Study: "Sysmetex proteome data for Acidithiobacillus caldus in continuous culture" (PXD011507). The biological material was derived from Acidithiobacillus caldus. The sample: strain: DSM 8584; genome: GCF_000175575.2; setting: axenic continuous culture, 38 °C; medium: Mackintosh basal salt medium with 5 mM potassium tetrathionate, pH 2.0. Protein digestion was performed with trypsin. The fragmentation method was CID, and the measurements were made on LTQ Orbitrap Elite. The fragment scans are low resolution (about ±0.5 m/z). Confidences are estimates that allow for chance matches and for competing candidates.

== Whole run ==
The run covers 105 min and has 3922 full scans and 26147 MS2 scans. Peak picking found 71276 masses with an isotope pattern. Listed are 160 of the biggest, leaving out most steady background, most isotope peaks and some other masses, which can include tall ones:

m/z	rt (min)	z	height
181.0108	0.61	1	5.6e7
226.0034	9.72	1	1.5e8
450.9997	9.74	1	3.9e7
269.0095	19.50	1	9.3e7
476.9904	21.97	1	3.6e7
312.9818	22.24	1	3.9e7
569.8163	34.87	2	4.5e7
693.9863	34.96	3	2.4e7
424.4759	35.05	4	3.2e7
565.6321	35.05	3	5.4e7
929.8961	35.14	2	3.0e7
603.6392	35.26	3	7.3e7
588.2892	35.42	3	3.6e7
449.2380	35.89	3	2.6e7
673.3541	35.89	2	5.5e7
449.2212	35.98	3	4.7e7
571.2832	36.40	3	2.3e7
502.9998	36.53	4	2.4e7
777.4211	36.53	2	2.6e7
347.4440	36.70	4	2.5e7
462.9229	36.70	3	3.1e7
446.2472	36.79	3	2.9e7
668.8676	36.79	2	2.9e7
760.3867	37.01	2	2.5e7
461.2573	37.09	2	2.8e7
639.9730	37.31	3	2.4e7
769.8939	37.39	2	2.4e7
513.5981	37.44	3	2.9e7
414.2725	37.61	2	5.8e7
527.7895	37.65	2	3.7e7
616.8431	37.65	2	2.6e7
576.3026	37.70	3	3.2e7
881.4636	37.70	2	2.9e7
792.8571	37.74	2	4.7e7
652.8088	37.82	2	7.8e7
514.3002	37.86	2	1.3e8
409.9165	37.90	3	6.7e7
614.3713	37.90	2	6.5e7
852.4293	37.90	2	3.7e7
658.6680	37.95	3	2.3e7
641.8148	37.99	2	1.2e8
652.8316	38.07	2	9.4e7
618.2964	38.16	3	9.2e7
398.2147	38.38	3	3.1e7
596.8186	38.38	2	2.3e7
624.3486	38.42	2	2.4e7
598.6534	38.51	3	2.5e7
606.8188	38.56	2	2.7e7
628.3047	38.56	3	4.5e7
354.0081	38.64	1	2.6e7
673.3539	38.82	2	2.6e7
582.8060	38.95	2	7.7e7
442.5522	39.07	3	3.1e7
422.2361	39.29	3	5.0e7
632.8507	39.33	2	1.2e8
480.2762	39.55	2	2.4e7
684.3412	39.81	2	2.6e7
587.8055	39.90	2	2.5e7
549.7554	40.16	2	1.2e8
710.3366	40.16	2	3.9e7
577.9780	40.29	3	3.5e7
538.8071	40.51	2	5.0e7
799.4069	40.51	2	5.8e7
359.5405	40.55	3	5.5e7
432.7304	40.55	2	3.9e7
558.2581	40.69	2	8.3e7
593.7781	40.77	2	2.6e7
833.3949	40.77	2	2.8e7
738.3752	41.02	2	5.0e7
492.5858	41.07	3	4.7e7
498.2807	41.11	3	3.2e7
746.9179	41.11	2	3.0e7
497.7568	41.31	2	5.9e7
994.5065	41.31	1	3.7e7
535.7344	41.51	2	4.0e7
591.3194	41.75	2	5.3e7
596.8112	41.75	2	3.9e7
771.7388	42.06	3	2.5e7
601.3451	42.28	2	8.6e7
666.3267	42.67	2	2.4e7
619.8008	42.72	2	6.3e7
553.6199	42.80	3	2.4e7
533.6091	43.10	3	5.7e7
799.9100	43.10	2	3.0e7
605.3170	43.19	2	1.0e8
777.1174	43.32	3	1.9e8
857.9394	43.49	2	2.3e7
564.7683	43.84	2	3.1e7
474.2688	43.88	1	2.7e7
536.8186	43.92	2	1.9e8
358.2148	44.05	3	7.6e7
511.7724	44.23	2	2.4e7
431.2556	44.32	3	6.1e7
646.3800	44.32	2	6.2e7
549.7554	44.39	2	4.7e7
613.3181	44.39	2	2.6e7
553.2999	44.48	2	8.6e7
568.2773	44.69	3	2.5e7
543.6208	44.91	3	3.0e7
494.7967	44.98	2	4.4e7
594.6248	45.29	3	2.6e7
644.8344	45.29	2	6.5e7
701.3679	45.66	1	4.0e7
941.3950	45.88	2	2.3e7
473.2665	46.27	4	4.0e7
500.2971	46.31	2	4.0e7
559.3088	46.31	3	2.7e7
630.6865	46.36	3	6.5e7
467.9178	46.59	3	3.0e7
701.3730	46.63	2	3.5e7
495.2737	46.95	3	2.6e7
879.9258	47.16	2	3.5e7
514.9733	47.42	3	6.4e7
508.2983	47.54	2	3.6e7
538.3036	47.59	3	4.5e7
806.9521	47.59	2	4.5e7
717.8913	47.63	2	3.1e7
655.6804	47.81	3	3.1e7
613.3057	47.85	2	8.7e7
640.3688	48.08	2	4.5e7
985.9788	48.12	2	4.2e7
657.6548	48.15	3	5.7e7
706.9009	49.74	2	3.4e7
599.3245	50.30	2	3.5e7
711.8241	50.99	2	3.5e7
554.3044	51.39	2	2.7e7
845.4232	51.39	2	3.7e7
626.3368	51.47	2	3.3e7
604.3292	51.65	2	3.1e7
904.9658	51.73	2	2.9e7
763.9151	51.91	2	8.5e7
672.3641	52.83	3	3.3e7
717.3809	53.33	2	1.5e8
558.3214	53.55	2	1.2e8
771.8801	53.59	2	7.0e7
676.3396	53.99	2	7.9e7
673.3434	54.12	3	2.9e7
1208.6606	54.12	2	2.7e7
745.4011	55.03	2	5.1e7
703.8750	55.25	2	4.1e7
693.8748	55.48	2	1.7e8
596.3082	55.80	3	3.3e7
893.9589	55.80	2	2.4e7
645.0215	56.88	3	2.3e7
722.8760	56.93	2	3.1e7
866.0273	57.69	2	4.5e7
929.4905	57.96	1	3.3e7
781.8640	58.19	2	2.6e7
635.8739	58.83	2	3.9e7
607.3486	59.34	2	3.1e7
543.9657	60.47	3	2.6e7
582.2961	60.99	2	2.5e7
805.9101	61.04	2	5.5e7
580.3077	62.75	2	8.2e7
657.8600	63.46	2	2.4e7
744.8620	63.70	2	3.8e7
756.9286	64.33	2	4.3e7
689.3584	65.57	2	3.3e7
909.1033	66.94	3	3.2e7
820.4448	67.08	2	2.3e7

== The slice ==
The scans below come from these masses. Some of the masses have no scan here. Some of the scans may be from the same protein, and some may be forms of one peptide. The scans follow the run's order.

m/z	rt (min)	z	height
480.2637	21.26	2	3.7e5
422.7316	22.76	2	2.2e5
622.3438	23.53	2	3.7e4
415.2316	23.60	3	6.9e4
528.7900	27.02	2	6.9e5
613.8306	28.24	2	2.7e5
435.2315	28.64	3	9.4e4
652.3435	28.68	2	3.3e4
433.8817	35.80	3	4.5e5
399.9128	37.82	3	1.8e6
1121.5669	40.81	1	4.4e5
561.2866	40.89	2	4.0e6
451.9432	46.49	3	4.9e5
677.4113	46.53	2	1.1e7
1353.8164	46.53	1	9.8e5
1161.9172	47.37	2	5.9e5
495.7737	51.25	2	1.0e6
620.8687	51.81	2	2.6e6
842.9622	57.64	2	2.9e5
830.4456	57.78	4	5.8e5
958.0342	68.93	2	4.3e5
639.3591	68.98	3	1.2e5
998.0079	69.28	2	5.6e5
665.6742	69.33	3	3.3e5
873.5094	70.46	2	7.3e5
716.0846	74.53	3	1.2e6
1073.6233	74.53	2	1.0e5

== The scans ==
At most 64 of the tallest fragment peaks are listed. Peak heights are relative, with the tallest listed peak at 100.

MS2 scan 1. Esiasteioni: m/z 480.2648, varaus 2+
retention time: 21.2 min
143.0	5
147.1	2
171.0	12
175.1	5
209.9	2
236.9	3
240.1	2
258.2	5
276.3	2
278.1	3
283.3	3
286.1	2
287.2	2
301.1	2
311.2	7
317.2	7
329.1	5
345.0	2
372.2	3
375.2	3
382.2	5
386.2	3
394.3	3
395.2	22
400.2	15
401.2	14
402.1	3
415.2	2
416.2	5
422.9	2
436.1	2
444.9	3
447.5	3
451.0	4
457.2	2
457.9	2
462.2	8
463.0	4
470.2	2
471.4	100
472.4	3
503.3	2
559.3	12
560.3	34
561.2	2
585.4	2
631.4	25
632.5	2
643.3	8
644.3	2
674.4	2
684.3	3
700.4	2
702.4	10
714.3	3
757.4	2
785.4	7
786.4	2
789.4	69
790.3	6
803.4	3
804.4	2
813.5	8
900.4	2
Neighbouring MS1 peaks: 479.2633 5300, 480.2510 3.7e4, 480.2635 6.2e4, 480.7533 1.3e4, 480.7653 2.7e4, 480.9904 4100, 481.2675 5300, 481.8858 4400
Fragment matches: 147.1 y1; 276.3 y2; 375.2 y3; 503.3 y4; 560.3 y5; 631.4 y6; 702.4 y7; 789.4 y8; 395.2 y8^2+; 171.0 b2; 329.1 b4; 400.2 b5; 813.5 b9; 240.1 b3-18; 311.2 b4-18; 382.2 b5-18; 785.4 a9; 471.4 prec-18^2+; 561.2 y5 isotope; 632.5 y6 isotope; 790.3 y8 isotope
Top candidate: AVSAAGQVEK (almost certain)
Source protein: Large ribosomal subunit protein bL31 (rpmE, A0A1E7YKE8)

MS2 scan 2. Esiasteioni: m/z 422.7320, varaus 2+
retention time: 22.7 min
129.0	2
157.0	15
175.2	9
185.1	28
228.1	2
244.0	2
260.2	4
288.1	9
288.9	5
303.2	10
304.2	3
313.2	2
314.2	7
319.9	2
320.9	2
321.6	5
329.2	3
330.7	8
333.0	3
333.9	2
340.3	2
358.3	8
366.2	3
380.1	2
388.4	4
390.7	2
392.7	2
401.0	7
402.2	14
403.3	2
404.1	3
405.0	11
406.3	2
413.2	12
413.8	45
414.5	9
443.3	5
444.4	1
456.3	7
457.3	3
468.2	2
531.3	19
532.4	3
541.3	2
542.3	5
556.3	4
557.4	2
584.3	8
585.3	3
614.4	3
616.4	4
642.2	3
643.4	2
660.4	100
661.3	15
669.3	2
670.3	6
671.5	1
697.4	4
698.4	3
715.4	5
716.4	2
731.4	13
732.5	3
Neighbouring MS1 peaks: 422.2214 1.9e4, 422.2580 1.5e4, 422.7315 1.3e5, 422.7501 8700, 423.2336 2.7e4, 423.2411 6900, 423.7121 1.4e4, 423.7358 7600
Fragment matches: 175.2 y1; 303.2 y2; 402.2 y3; 531.3 y4; 660.4 y5; 330.7 y5^2+; 731.4 y6; 366.2 y6^2+; 185.1 b2; 314.2 b3; 443.3 b4; 542.3 b5; 670.3 b6; 157.0 a2 or y1-18; 413.8 prec-18^2+; 414.5 prec-17^2+; 403.3 y3 isotope; 444.4 b4 isotope; 532.4 y4 isotope; 661.3 y5 isotope; 671.5 b6 isotope; 732.5 y6 isotope
Top candidate: LAEEVQR (almost certain)
Source protein: Pilus assembly protein PilM (BAE27_14540, A0A1E7YUP9)

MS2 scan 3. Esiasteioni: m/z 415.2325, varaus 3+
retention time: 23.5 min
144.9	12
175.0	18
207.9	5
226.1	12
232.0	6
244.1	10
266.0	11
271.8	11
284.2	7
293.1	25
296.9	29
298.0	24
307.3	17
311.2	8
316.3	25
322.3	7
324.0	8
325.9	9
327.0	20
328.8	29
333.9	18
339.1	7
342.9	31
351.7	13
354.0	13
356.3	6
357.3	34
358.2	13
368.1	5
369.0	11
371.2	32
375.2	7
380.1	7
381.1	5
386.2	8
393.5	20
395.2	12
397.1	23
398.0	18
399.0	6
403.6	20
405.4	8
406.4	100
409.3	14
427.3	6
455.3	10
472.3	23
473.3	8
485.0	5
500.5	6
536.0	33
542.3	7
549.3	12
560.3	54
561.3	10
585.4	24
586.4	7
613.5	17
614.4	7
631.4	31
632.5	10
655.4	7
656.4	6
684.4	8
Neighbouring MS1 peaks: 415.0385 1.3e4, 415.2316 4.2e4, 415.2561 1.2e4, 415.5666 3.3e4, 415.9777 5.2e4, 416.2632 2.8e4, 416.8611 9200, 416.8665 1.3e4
Compared with scan 1, the neutral mass is about 284.16 Da heavier. Recurring here: scan 1's y3, y5, y6 and y8^2+. Moved by the same mass: that scan's b2 to 455.3 (b4 here), b5 to 684.4 (b7 here).
Fragment matches: 375.2 y3; 560.3 y5; 631.4 y6; 316.3 y6^2+; 351.7 y7^2+; 395.2 y8^2+; 356.3 b3; 455.3 b4; 271.8 b5^2+; 684.4 b7; 342.9 b7^2+; 371.2 b8^2+; 485.0 b10^2+; 307.3 b6^2+ or y6-18^2+; 409.3 prec-18^3+; 561.3 y5 isotope; 632.5 y6 isotope
Top candidate: QRAVSAAGQVEK (almost certain)
Source protein: Large ribosomal subunit protein bL31 (rpmE, A0A1E7YKE8)

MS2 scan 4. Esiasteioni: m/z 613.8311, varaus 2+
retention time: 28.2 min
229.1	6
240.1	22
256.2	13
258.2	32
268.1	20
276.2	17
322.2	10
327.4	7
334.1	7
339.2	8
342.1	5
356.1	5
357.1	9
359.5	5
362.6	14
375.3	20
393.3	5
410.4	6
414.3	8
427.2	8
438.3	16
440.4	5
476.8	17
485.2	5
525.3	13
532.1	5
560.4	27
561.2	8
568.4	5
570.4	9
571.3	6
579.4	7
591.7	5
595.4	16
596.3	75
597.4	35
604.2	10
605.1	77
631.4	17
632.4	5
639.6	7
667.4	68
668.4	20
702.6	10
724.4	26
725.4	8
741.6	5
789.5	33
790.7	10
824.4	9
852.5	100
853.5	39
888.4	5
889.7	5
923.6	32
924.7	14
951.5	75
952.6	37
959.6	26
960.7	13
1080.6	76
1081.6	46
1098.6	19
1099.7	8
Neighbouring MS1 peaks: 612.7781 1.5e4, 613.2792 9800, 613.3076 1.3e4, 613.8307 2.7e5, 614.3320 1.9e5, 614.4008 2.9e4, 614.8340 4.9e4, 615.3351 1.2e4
Against scan 3, this peptide measures about 17.03 Da lighter. The peaks in common include scan 3's y3, y5 and y6. Shifted by that mass: scan 3's b3 to 339.2, b4 to 438.3, b7 to 667.4.
Fragment matches: 276.2 y2; 375.3 y3; 560.4 y5; 631.4 y6; 789.5 y8; 888.4 y9; 959.6 y10; 268.1 b2; 339.2 b3; 438.3 b4; 525.3 b5; 596.3 b6; 667.4 b7; 724.4 b8; 852.5 b9; 951.5 b10; 1080.6 b11; 485.2 y4-18; 1098.6 y11-17; 322.2 b3-17; 579.4 b6-17; 240.1 a2; 410.4 a4; 568.4 a6; 824.4 a9; 605.1 prec-18^2+; 561.2 y5 isotope; 597.4 b6 isotope; 632.4 y6 isotope; 668.4 b7 isotope; 725.4 b8 isotope; 790.7 y8 isotope; 853.5 b9 isotope; 952.6 b10 isotope; 960.7 y10 isotope; 1081.6 b11 isotope; 1099.7 y11-17 isotope
Top candidate: (-17.03)-QRAVSAAGQVEK (almost certain)
Source protein: Large ribosomal subunit protein bL31 (rpmE, A0A1E7YKE8)

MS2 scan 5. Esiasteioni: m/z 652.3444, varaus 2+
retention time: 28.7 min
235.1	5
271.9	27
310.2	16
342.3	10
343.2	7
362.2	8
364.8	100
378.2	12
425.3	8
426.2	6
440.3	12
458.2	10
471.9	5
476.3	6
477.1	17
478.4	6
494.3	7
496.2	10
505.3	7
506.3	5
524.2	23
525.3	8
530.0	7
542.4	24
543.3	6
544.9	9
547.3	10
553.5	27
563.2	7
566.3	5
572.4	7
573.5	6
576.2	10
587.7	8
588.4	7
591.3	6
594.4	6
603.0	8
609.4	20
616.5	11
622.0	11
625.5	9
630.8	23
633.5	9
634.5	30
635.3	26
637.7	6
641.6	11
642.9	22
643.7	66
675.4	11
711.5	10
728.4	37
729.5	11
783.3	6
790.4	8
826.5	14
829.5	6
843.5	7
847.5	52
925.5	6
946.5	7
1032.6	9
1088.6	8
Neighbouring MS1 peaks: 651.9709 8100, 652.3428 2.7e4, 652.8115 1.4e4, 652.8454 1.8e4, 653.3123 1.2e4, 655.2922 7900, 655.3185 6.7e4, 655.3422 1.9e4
Fragment matches: 542.4 y4; 728.4 y6; 364.8 y6^2+; 843.5 y7; 471.9 y8^2+; 553.5 y9^2+; 603.0 y10^2+; 362.2 b3; 576.2 b5; 633.5 b6; 1032.6 b9; 524.2 y4-18; 711.5 y6-17; 826.5 y7-17; 925.5 y8-17; 1088.6 y9-17; 643.7 prec-18^2+; 543.3 y4 isotope; 729.5 y6 isotope
Top candidate: VVYVDGENRPR (almost certain)
Source protein: Aspartate 1-decarboxylase (panD, A0A1E7YWJ2)

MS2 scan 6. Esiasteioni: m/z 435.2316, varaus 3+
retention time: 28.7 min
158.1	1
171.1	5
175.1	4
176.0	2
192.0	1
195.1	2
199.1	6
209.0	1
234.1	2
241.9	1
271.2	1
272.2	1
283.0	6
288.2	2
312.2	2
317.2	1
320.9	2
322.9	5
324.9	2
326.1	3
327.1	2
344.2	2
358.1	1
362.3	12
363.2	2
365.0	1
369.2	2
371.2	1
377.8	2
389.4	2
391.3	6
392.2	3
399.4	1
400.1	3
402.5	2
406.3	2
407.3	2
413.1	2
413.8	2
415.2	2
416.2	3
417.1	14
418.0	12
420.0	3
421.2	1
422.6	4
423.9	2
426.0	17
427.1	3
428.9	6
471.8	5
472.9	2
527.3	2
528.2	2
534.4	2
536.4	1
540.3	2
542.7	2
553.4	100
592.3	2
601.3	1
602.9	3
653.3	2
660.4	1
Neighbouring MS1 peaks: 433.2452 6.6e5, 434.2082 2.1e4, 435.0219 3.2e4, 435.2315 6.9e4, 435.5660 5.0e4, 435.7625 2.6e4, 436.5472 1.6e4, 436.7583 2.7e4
The same neutral mass as scan 5, at another charge and at about the same time. Shared peaks include that scan's b3, y8^2+, y9^2+ and y10^2+.
Fragment matches: 175.1 y1; 471.8 y8^2+; 553.4 y9^2+; 602.9 y10^2+; 199.1 b2; 362.3 b3; 171.1 a2; 363.2 b3 isotope
Top candidate: VVYVDGENRPR (almost certain)
Source protein: Aspartate 1-decarboxylase (panD, A0A1E7YWJ2)

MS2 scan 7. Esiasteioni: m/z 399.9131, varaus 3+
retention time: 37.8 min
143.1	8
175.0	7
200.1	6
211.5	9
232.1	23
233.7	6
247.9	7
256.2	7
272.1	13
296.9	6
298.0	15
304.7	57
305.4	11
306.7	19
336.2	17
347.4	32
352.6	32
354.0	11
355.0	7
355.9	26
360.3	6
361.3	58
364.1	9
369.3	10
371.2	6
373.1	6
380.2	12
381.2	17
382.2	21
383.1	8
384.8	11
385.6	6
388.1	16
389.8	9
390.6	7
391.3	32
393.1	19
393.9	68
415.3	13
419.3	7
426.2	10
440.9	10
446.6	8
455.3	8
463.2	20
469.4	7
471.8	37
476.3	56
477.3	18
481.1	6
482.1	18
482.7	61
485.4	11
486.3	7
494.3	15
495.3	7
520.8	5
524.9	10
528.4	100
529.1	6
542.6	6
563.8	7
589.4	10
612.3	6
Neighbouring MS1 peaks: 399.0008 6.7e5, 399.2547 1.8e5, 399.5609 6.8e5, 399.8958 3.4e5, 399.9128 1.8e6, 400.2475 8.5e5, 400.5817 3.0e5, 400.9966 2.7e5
Fragment matches: 485.4 y4; 415.3 y8^2+; 471.8 y9^2+; 528.4 y10^2+; 352.6 y10^3+; 563.8 y11^2+; 143.1 b2; 256.2 b3; 369.3 b4; 393.9 prec-18^3+
Top candidate: AAILEASGLKPK (about even)
Source protein: Pilus assembly protein PilM (BAE27_14540, A0A1E7YUP9), if the peptide is right

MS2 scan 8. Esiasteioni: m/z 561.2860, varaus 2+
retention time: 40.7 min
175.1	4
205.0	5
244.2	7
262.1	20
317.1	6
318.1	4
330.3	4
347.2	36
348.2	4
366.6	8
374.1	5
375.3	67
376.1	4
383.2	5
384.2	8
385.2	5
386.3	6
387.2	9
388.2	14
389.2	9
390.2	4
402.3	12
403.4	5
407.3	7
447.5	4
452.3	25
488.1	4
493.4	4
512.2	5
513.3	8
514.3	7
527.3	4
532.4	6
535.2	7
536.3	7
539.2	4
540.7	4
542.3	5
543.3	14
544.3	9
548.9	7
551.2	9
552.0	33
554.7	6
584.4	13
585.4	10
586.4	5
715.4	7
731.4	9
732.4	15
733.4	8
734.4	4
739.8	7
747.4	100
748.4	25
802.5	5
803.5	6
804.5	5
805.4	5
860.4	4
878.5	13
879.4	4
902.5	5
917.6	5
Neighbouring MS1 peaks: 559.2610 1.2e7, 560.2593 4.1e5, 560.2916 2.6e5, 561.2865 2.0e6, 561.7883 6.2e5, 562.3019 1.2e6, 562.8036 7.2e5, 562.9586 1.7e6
Fragment matches: 407.3 y3; 747.4 y6; 917.6 y8; 262.1 b3; 375.3 b4; 715.4 b7; 878.5 b8; 347.2 a4; 552.0 prec-18^2+; 376.1 b4 isotope; 748.4 y6 isotope; 879.4 b8 isotope
Top candidate: FGGLPQDYPK (almost certain)
Source protein: Pilus assembly protein PilM (BAE27_14540, A0A1E7YUP9)

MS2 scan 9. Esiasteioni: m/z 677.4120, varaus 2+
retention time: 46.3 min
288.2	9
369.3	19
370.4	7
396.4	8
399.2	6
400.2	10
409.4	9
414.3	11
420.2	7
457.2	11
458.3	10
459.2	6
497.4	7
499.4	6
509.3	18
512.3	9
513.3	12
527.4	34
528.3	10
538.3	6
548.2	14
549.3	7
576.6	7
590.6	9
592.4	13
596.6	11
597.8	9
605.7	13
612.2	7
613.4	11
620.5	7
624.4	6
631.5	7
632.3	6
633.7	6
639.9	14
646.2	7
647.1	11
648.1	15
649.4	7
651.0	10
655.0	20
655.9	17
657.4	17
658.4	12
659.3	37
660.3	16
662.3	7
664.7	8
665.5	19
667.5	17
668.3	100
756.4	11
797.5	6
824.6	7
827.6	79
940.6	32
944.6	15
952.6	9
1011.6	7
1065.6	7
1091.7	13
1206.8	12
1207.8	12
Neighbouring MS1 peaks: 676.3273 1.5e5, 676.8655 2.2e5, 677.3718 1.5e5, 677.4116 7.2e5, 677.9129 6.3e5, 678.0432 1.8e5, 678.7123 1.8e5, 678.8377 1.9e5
Fragment matches: 827.6 y8; 940.6 y9; 1011.6 y10; 592.4 y12^2+; 414.3 b5; 527.4 b6; 624.4 b7; 512.3 y5-17; 497.4 y10-18^2+; 396.4 b5-18; 509.3 b6-18; 1091.7 b12-17; 499.4 a6; 797.5 a9; 668.3 prec-18^2+; 528.3 b6 isotope
Top candidate: AVATALPSNAVIVK (almost certain)
Source protein: Pilus assembly protein PilM (BAE27_14540, A0A1E7YUP9)

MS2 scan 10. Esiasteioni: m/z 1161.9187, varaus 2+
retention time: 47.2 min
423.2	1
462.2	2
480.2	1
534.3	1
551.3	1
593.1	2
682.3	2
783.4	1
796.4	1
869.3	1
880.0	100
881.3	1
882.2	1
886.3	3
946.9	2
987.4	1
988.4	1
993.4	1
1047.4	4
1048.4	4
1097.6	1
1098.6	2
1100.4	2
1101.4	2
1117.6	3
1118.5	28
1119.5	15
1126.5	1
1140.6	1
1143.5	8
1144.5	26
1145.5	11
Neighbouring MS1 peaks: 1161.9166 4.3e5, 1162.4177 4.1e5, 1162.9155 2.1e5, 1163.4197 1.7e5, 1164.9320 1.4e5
Fragment matches: nothing assigned
Top candidate: no confident match

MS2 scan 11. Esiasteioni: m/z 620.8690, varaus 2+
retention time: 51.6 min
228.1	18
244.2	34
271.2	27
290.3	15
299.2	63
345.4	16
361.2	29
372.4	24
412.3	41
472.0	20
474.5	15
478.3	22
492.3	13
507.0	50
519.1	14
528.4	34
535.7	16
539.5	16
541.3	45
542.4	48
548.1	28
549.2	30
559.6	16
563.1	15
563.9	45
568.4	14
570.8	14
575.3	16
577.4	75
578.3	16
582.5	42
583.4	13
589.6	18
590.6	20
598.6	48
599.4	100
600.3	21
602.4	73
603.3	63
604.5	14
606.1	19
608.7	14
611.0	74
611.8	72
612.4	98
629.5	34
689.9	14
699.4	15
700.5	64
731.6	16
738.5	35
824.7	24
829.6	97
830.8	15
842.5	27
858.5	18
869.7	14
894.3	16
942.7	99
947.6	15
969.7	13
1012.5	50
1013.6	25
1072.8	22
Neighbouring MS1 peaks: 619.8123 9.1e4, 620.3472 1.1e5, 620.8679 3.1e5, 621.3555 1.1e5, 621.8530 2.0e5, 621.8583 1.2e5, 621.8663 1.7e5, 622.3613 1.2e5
Fragment matches: 244.2 y2; 372.4 y3; 542.4 y5; 629.5 y6; 700.5 y7; 829.6 y8; 942.7 y9; 472.0 y9^2+; 528.4 y10^2+; 563.9 y11^2+; 299.2 b3; 412.3 b4; 541.3 b5; 699.4 b7; 738.5 b8-18; 271.2 a3
Top candidate: (+43.01)-AAILEASGLKPK (highly likely)
Source protein: Pilus assembly protein PilM (BAE27_14540, A0A1E7YUP9)

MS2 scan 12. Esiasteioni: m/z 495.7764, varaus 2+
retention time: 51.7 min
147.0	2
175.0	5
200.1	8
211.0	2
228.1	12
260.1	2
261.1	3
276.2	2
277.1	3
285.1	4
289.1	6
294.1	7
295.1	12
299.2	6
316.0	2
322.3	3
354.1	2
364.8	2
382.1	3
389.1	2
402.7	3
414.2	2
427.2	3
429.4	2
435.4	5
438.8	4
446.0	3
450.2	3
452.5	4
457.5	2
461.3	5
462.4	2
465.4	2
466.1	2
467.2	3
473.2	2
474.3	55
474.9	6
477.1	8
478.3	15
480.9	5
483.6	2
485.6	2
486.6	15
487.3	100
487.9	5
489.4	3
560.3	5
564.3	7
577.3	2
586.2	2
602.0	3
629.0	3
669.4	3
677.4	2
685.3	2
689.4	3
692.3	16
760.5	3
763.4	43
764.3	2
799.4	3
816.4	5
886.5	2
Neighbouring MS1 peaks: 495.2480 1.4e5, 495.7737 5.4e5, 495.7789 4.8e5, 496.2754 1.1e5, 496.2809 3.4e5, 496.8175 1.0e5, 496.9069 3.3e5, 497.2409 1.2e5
Fragment matches: 322.3 y2; 435.4 y3; 564.3 y4; 692.3 y5; 763.4 y6; 228.1 b2; 299.2 b3; 427.2 b4; 669.4 b6; 816.4 b7; 799.4 b7-17; 200.1 a2; 487.3 prec-18^2+; 764.3 y6 isotope
Top candidate: NLAQEIFR (almost certain)
Source protein: Pilus assembly protein PilM (BAE27_14540, A0A1E7YUP9)

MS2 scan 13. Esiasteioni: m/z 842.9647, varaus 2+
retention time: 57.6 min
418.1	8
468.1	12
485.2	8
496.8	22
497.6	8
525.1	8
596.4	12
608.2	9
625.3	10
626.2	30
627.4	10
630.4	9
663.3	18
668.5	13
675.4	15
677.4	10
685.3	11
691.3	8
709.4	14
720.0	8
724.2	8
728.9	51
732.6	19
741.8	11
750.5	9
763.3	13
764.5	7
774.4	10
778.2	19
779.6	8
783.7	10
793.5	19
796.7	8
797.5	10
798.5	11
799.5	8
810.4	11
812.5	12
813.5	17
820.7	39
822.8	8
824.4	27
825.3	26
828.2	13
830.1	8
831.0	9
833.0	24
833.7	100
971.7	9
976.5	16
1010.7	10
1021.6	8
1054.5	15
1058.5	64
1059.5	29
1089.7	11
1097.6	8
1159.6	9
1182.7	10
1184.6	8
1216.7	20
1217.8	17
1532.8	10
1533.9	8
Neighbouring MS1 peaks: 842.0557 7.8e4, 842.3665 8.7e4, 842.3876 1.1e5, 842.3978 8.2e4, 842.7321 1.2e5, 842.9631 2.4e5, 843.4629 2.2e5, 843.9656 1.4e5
Fragment matches: 675.4 y7; 774.4 y8; 976.5 y10; 1089.7 y11; 728.9 y15^2+; 468.1 b5; 596.4 b6; 709.4 b7; 810.4 b8; 1010.7 b10; 1182.7 b12; 485.2 y5-18; 720.0 y15-18^2+; 691.3 b7-18; 793.5 b8-17; 833.7 prec-18^2+
Top candidate: LDPAAQITTVATAVDAK (almost certain)
Source protein: Molybdopterin-synthase adenylyltransferase MoeB (BAE27_12945, A0A1E7YJV1)

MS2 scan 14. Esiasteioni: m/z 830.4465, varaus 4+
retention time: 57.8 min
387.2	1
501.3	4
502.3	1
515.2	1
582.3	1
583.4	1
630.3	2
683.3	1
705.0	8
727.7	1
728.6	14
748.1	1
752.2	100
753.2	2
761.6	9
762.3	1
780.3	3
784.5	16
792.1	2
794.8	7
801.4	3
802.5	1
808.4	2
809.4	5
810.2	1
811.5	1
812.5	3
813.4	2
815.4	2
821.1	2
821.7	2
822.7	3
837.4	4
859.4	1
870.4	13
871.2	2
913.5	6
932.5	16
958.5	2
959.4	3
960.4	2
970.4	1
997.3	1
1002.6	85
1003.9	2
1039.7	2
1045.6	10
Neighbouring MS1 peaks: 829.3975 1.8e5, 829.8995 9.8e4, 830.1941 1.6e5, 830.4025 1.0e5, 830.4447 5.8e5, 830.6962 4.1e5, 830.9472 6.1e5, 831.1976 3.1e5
Fragment matches: nothing assigned
Top candidate: QDITQLGYRENFSVVDPGDSLTLVRNLLR (less likely)

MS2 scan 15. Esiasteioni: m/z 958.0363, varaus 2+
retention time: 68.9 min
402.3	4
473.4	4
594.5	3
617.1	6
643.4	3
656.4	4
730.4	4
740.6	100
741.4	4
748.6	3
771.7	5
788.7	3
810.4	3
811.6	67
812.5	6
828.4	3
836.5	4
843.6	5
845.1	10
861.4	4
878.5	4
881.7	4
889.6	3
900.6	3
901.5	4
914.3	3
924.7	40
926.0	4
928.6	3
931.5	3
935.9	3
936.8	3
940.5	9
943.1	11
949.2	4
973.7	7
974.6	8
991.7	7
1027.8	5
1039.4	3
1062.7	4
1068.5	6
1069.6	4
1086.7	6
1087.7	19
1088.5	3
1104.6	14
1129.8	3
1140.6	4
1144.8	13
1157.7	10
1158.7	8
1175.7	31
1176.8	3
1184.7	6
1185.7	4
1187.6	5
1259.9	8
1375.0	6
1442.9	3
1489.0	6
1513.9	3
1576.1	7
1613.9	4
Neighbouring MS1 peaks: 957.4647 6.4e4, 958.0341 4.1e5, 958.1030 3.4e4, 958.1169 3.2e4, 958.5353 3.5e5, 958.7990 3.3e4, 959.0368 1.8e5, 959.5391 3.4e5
Fragment matches: 402.3 y4; 473.4 y5; 643.4 y7; 740.6 y8; 811.6 y9; 924.7 y10; 1087.7 y11; 1144.8 y12; 1259.9 y13; 788.7 y16^2+; 845.1 y17^2+; 656.4 b6; 828.4 b8; 991.7 b9; 1104.6 b10; 1175.7 b11; 1442.9 b14; 1513.9 b15; 810.4 b8-18; 973.7 b9-18; 974.6 b9-17; 1086.7 b10-18; 1157.7 b11-18; 949.2 prec-18^2+; 741.4 y8 isotope; 812.5 y9 isotope; 1176.8 b11 isotope
Top candidate: ILLSNDDGYLAPGLAALAK (almost certain)
Source protein: 5'-nucleotidase SurE (surE, A0A1E7YPB1)

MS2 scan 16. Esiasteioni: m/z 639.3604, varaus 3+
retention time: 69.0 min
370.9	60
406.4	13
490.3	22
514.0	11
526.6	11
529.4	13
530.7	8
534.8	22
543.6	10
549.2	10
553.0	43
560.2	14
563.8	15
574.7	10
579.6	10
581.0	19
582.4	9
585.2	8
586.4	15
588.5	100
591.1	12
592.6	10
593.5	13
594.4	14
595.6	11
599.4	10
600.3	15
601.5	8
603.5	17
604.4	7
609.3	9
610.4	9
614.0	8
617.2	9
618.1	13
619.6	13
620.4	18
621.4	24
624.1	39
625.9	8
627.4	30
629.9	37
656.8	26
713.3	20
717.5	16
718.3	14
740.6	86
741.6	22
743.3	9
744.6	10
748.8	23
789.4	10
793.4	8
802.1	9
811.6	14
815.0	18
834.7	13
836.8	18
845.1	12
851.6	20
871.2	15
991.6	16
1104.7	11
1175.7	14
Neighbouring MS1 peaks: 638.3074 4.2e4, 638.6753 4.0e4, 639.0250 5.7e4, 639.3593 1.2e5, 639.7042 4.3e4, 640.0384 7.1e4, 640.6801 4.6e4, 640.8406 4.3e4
Fragment matches: 586.4 y6; 740.6 y8; 370.9 y8^2+; 811.6 y9; 406.4 y9^2+; 845.1 y17^2+; 991.6 b9; 1104.7 b10; 553.0 b10^2+; 1175.7 b11; 588.5 b11^2+; 793.4 b16^2+; 741.6 y8 isotope
Top candidate: ILLSNDDGYLAPGLAALAK picked at isotope +1 (more likely than not)
Source protein: 5'-nucleotidase SurE (surE, A0A1E7YPB1), if the peptide is right

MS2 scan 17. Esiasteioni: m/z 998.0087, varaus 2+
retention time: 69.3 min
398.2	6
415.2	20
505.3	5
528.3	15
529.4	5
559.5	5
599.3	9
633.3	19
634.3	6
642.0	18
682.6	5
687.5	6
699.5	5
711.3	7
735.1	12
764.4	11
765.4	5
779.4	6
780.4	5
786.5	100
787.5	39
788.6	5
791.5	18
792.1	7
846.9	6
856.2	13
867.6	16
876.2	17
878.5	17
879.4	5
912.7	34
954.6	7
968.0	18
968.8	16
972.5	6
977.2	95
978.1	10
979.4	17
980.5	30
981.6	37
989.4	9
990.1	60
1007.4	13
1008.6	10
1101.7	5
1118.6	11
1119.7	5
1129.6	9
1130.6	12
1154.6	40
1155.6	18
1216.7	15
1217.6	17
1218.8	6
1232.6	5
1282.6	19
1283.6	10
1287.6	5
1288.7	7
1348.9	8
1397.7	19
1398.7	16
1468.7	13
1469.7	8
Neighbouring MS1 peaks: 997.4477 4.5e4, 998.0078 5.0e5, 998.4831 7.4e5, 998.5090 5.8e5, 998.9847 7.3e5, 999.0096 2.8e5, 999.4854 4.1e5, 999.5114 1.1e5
Fragment matches: 559.5 y5; 687.5 y6; 786.5 y7; 1129.6 y10; 1216.7 y11; 1287.6 y12; 912.7 y16^2+; 779.4 b7; 981.6 y9-17; 1397.7 y13-18; 699.5 y13-18^2+; 415.2 b4-18; 979.4 b9-18; 787.5 y7 isotope; 1398.7 y13-18 isotope
Top candidate: AVDFFQASMPDVQLATVR (highly likely)
Source protein: Pilus assembly protein PilM (BAE27_14540, A0A1E7YUP9)

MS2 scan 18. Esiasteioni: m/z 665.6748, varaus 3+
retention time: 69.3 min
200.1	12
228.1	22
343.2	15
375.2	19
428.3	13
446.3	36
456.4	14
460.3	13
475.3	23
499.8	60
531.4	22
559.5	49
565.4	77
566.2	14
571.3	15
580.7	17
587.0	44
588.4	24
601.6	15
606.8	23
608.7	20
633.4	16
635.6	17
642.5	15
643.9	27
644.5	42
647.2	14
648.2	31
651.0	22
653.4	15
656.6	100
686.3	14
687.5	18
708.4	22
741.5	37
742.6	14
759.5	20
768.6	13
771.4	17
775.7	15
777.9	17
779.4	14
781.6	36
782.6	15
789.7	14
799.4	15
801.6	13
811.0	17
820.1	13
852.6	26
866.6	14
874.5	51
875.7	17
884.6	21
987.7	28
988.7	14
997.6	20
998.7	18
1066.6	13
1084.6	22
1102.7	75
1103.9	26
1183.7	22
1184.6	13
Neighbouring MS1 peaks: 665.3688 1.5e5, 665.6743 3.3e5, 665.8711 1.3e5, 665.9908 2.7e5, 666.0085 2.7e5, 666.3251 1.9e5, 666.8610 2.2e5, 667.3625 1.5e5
Same neutral mass as scan 17, at another charge and at about the same time. Shared peaks include that scan's b7, y5 and y6.
Fragment matches: 375.2 y3; 446.3 y4; 559.5 y5; 687.5 y6; 565.4 y10^2+; 644.5 y12^2+; 779.4 b7; 866.6 b8; 997.6 b9; 775.7 b14^2+; 811.0 b15^2+; 428.3 y4-18; 768.6 y7-18; 884.6 y8-17; 852.6 b16-18^2+; 708.4 b6 or y13^2+
Top candidate: AVDFFQASMPDVQLATVR (almost certain)
Source protein: Pilus assembly protein PilM (BAE27_14540, A0A1E7YUP9)

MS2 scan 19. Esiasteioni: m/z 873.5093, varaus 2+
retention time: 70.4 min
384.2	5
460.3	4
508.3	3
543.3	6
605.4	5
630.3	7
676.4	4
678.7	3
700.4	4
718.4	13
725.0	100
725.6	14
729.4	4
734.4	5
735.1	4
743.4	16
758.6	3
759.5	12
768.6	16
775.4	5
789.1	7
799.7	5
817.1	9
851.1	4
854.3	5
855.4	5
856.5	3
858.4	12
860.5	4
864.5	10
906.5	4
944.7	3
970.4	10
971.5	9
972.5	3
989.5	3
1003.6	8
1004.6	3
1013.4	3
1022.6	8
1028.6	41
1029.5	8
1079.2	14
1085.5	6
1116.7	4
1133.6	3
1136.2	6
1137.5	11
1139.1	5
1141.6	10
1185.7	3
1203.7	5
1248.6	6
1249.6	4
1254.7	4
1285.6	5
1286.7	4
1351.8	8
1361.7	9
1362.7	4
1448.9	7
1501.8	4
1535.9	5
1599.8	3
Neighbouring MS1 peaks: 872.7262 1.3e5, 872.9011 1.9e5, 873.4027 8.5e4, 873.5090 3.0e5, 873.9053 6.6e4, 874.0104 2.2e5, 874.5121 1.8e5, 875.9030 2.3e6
Fragment matches: 543.3 y5; 630.3 y6; 743.4 y7; 858.4 y8; 971.5 y9; 1028.6 y10; 1141.6 y11; 1254.7 y12; 1351.8 y13; 676.4 y13^2+; 1448.9 y14; 725.0 y14^2+; 1535.9 y15; 768.6 y15^2+; 817.1 y16^2+; 605.4 b6; 718.4 b7; 775.4 b8; 1003.6 b10; 1116.7 b11; 1203.7 b12; 1599.8 b16; 759.5 y15-18^2+; 700.4 b7-18; 1185.7 b12-18; 860.5 a9; 864.5 prec-18^2+; 972.5 y9 isotope; 1004.6 b10 isotope; 1029.5 y10 isotope
Top candidate: LPSPPLLGLDISPEAVK (almost certain)
Source protein: Pilus assembly protein PilM (BAE27_14540, A0A1E7YUP9)

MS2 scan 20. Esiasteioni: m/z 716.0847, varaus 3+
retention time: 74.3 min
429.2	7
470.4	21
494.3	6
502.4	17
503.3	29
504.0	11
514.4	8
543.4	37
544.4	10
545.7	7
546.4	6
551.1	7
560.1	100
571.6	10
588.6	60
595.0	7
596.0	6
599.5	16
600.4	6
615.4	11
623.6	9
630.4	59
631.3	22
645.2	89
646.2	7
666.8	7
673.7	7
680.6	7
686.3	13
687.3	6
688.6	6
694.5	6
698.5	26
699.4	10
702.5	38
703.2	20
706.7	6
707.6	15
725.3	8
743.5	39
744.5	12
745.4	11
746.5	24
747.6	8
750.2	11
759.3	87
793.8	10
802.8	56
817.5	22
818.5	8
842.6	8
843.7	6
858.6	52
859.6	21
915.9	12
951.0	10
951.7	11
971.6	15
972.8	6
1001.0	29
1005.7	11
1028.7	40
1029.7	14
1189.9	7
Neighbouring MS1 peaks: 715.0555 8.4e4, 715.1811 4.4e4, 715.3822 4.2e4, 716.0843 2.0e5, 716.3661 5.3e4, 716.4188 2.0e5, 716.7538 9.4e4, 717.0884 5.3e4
Against scan 19, the neutral mass is about 400.23 Da heavier. Shared peaks include that scan's y5, y6, y7, y8, y9, y10 and y14^2+. Shifted by that mass: scan 19's b6 to 1005.7 (b9 here).
Fragment matches: 543.4 y5; 630.4 y6; 743.5 y7; 858.6 y8; 971.6 y9; 1028.7 y10; 571.6 y11^2+; 725.3 y14^2+; 514.4 b4; 698.5 b6; 1005.7 b9; 503.3 b9^2+; 560.1 b10^2+; 588.6 b11^2+; 645.2 b12^2+; 702.5 b13^2+; 759.3 b14^2+; 802.8 b15^2+; 915.9 b17^2+; 1001.0 b19^2+; 429.2 y4-17; 680.6 b6-18; 551.1 b10-18^2+; 750.2 b14-18^2+; 544.4 y5 isotope; 631.3 y6 isotope; 699.4 b6 isotope; 744.5 y7 isotope; 859.6 y8 isotope; 972.8 y9 isotope; 1029.7 y10 isotope
Top candidate: MLRLPSPPLLGLDISPEAVK (almost certain)
Source protein: Pilus assembly protein PilM (BAE27_14540, A0A1E7YUP9)

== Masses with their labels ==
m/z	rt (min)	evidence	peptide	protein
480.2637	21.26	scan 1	AVSAAGQVEK	rpmE
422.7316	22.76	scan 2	LAEEVQR	Pilus assembly protein PilM (A0A1E7YUP9)
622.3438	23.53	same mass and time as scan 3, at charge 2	QRAVSAAGQVEK	rpmE
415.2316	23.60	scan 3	QRAVSAAGQVEK	rpmE
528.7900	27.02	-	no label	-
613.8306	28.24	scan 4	(-17.03)-QRAVSAAGQVEK	rpmE
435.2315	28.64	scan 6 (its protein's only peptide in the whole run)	VVYVDGENRPR	panD (rests on one peptide)
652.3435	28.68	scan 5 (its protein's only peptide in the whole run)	VVYVDGENRPR	panD (rests on one peptide)
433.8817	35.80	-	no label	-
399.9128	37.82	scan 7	AAILEASGLKPK (uncertain)	Pilus assembly protein PilM (A0A1E7YUP9), if the peptide is right
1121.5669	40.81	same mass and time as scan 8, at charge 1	FGGLPQDYPK	Pilus assembly protein PilM (A0A1E7YUP9)
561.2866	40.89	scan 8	FGGLPQDYPK	Pilus assembly protein PilM (A0A1E7YUP9)
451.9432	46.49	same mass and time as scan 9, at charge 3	AVATALPSNAVIVK	Pilus assembly protein PilM (A0A1E7YUP9)
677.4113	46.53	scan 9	AVATALPSNAVIVK	Pilus assembly protein PilM (A0A1E7YUP9)
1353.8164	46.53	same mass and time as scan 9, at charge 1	AVATALPSNAVIVK	Pilus assembly protein PilM (A0A1E7YUP9)
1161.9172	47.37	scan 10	no label	-
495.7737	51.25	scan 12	NLAQEIFR	Pilus assembly protein PilM (A0A1E7YUP9)
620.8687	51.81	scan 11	(+43.01)-AAILEASGLKPK	Pilus assembly protein PilM (A0A1E7YUP9)
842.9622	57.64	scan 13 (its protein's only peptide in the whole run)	LDPAAQITTVATAVDAK	Molybdopterin-synthase adenylyltransferase MoeB (A0A1E7YJV1) (rests on one peptide)
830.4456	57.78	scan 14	QDITQLGYRENFSVVDPGDSLTLVRNLLR (only a guess)	-
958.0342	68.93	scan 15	ILLSNDDGYLAPGLAALAK	surE
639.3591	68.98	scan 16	ILLSNDDGYLAPGLAALAK picked at isotope +1 (uncertain)	surE, if the peptide is right
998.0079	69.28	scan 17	AVDFFQASMPDVQLATVR	Pilus assembly protein PilM (A0A1E7YUP9)
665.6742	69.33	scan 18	AVDFFQASMPDVQLATVR	Pilus assembly protein PilM (A0A1E7YUP9)
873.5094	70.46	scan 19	LPSPPLLGLDISPEAVK	Pilus assembly protein PilM (A0A1E7YUP9)
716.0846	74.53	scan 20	MLRLPSPPLLGLDISPEAVK	Pilus assembly protein PilM (A0A1E7YUP9)
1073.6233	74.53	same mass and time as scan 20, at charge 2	MLRLPSPPLLGLDISPEAVK	Pilus assembly protein PilM (A0A1E7YUP9)

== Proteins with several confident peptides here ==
- Scans 1, 3 and 4: 2 peptides of Large ribosomal subunit protein bL31 (rpmE, A0A1E7YKE8). These scans cover residues 48-59 of its 69 residues.
- Scans 2, 8, 9, 11, 12, 17, 18, 19 and 20: 8 peptides of Pilus assembly protein PilM (BAE27_14540, A0A1E7YUP9). These scans cover residues 1-20, 74-87, 152-163, 221-227, 242-251 and 260-285 of its 348 residues. Scan 7 may belong here too.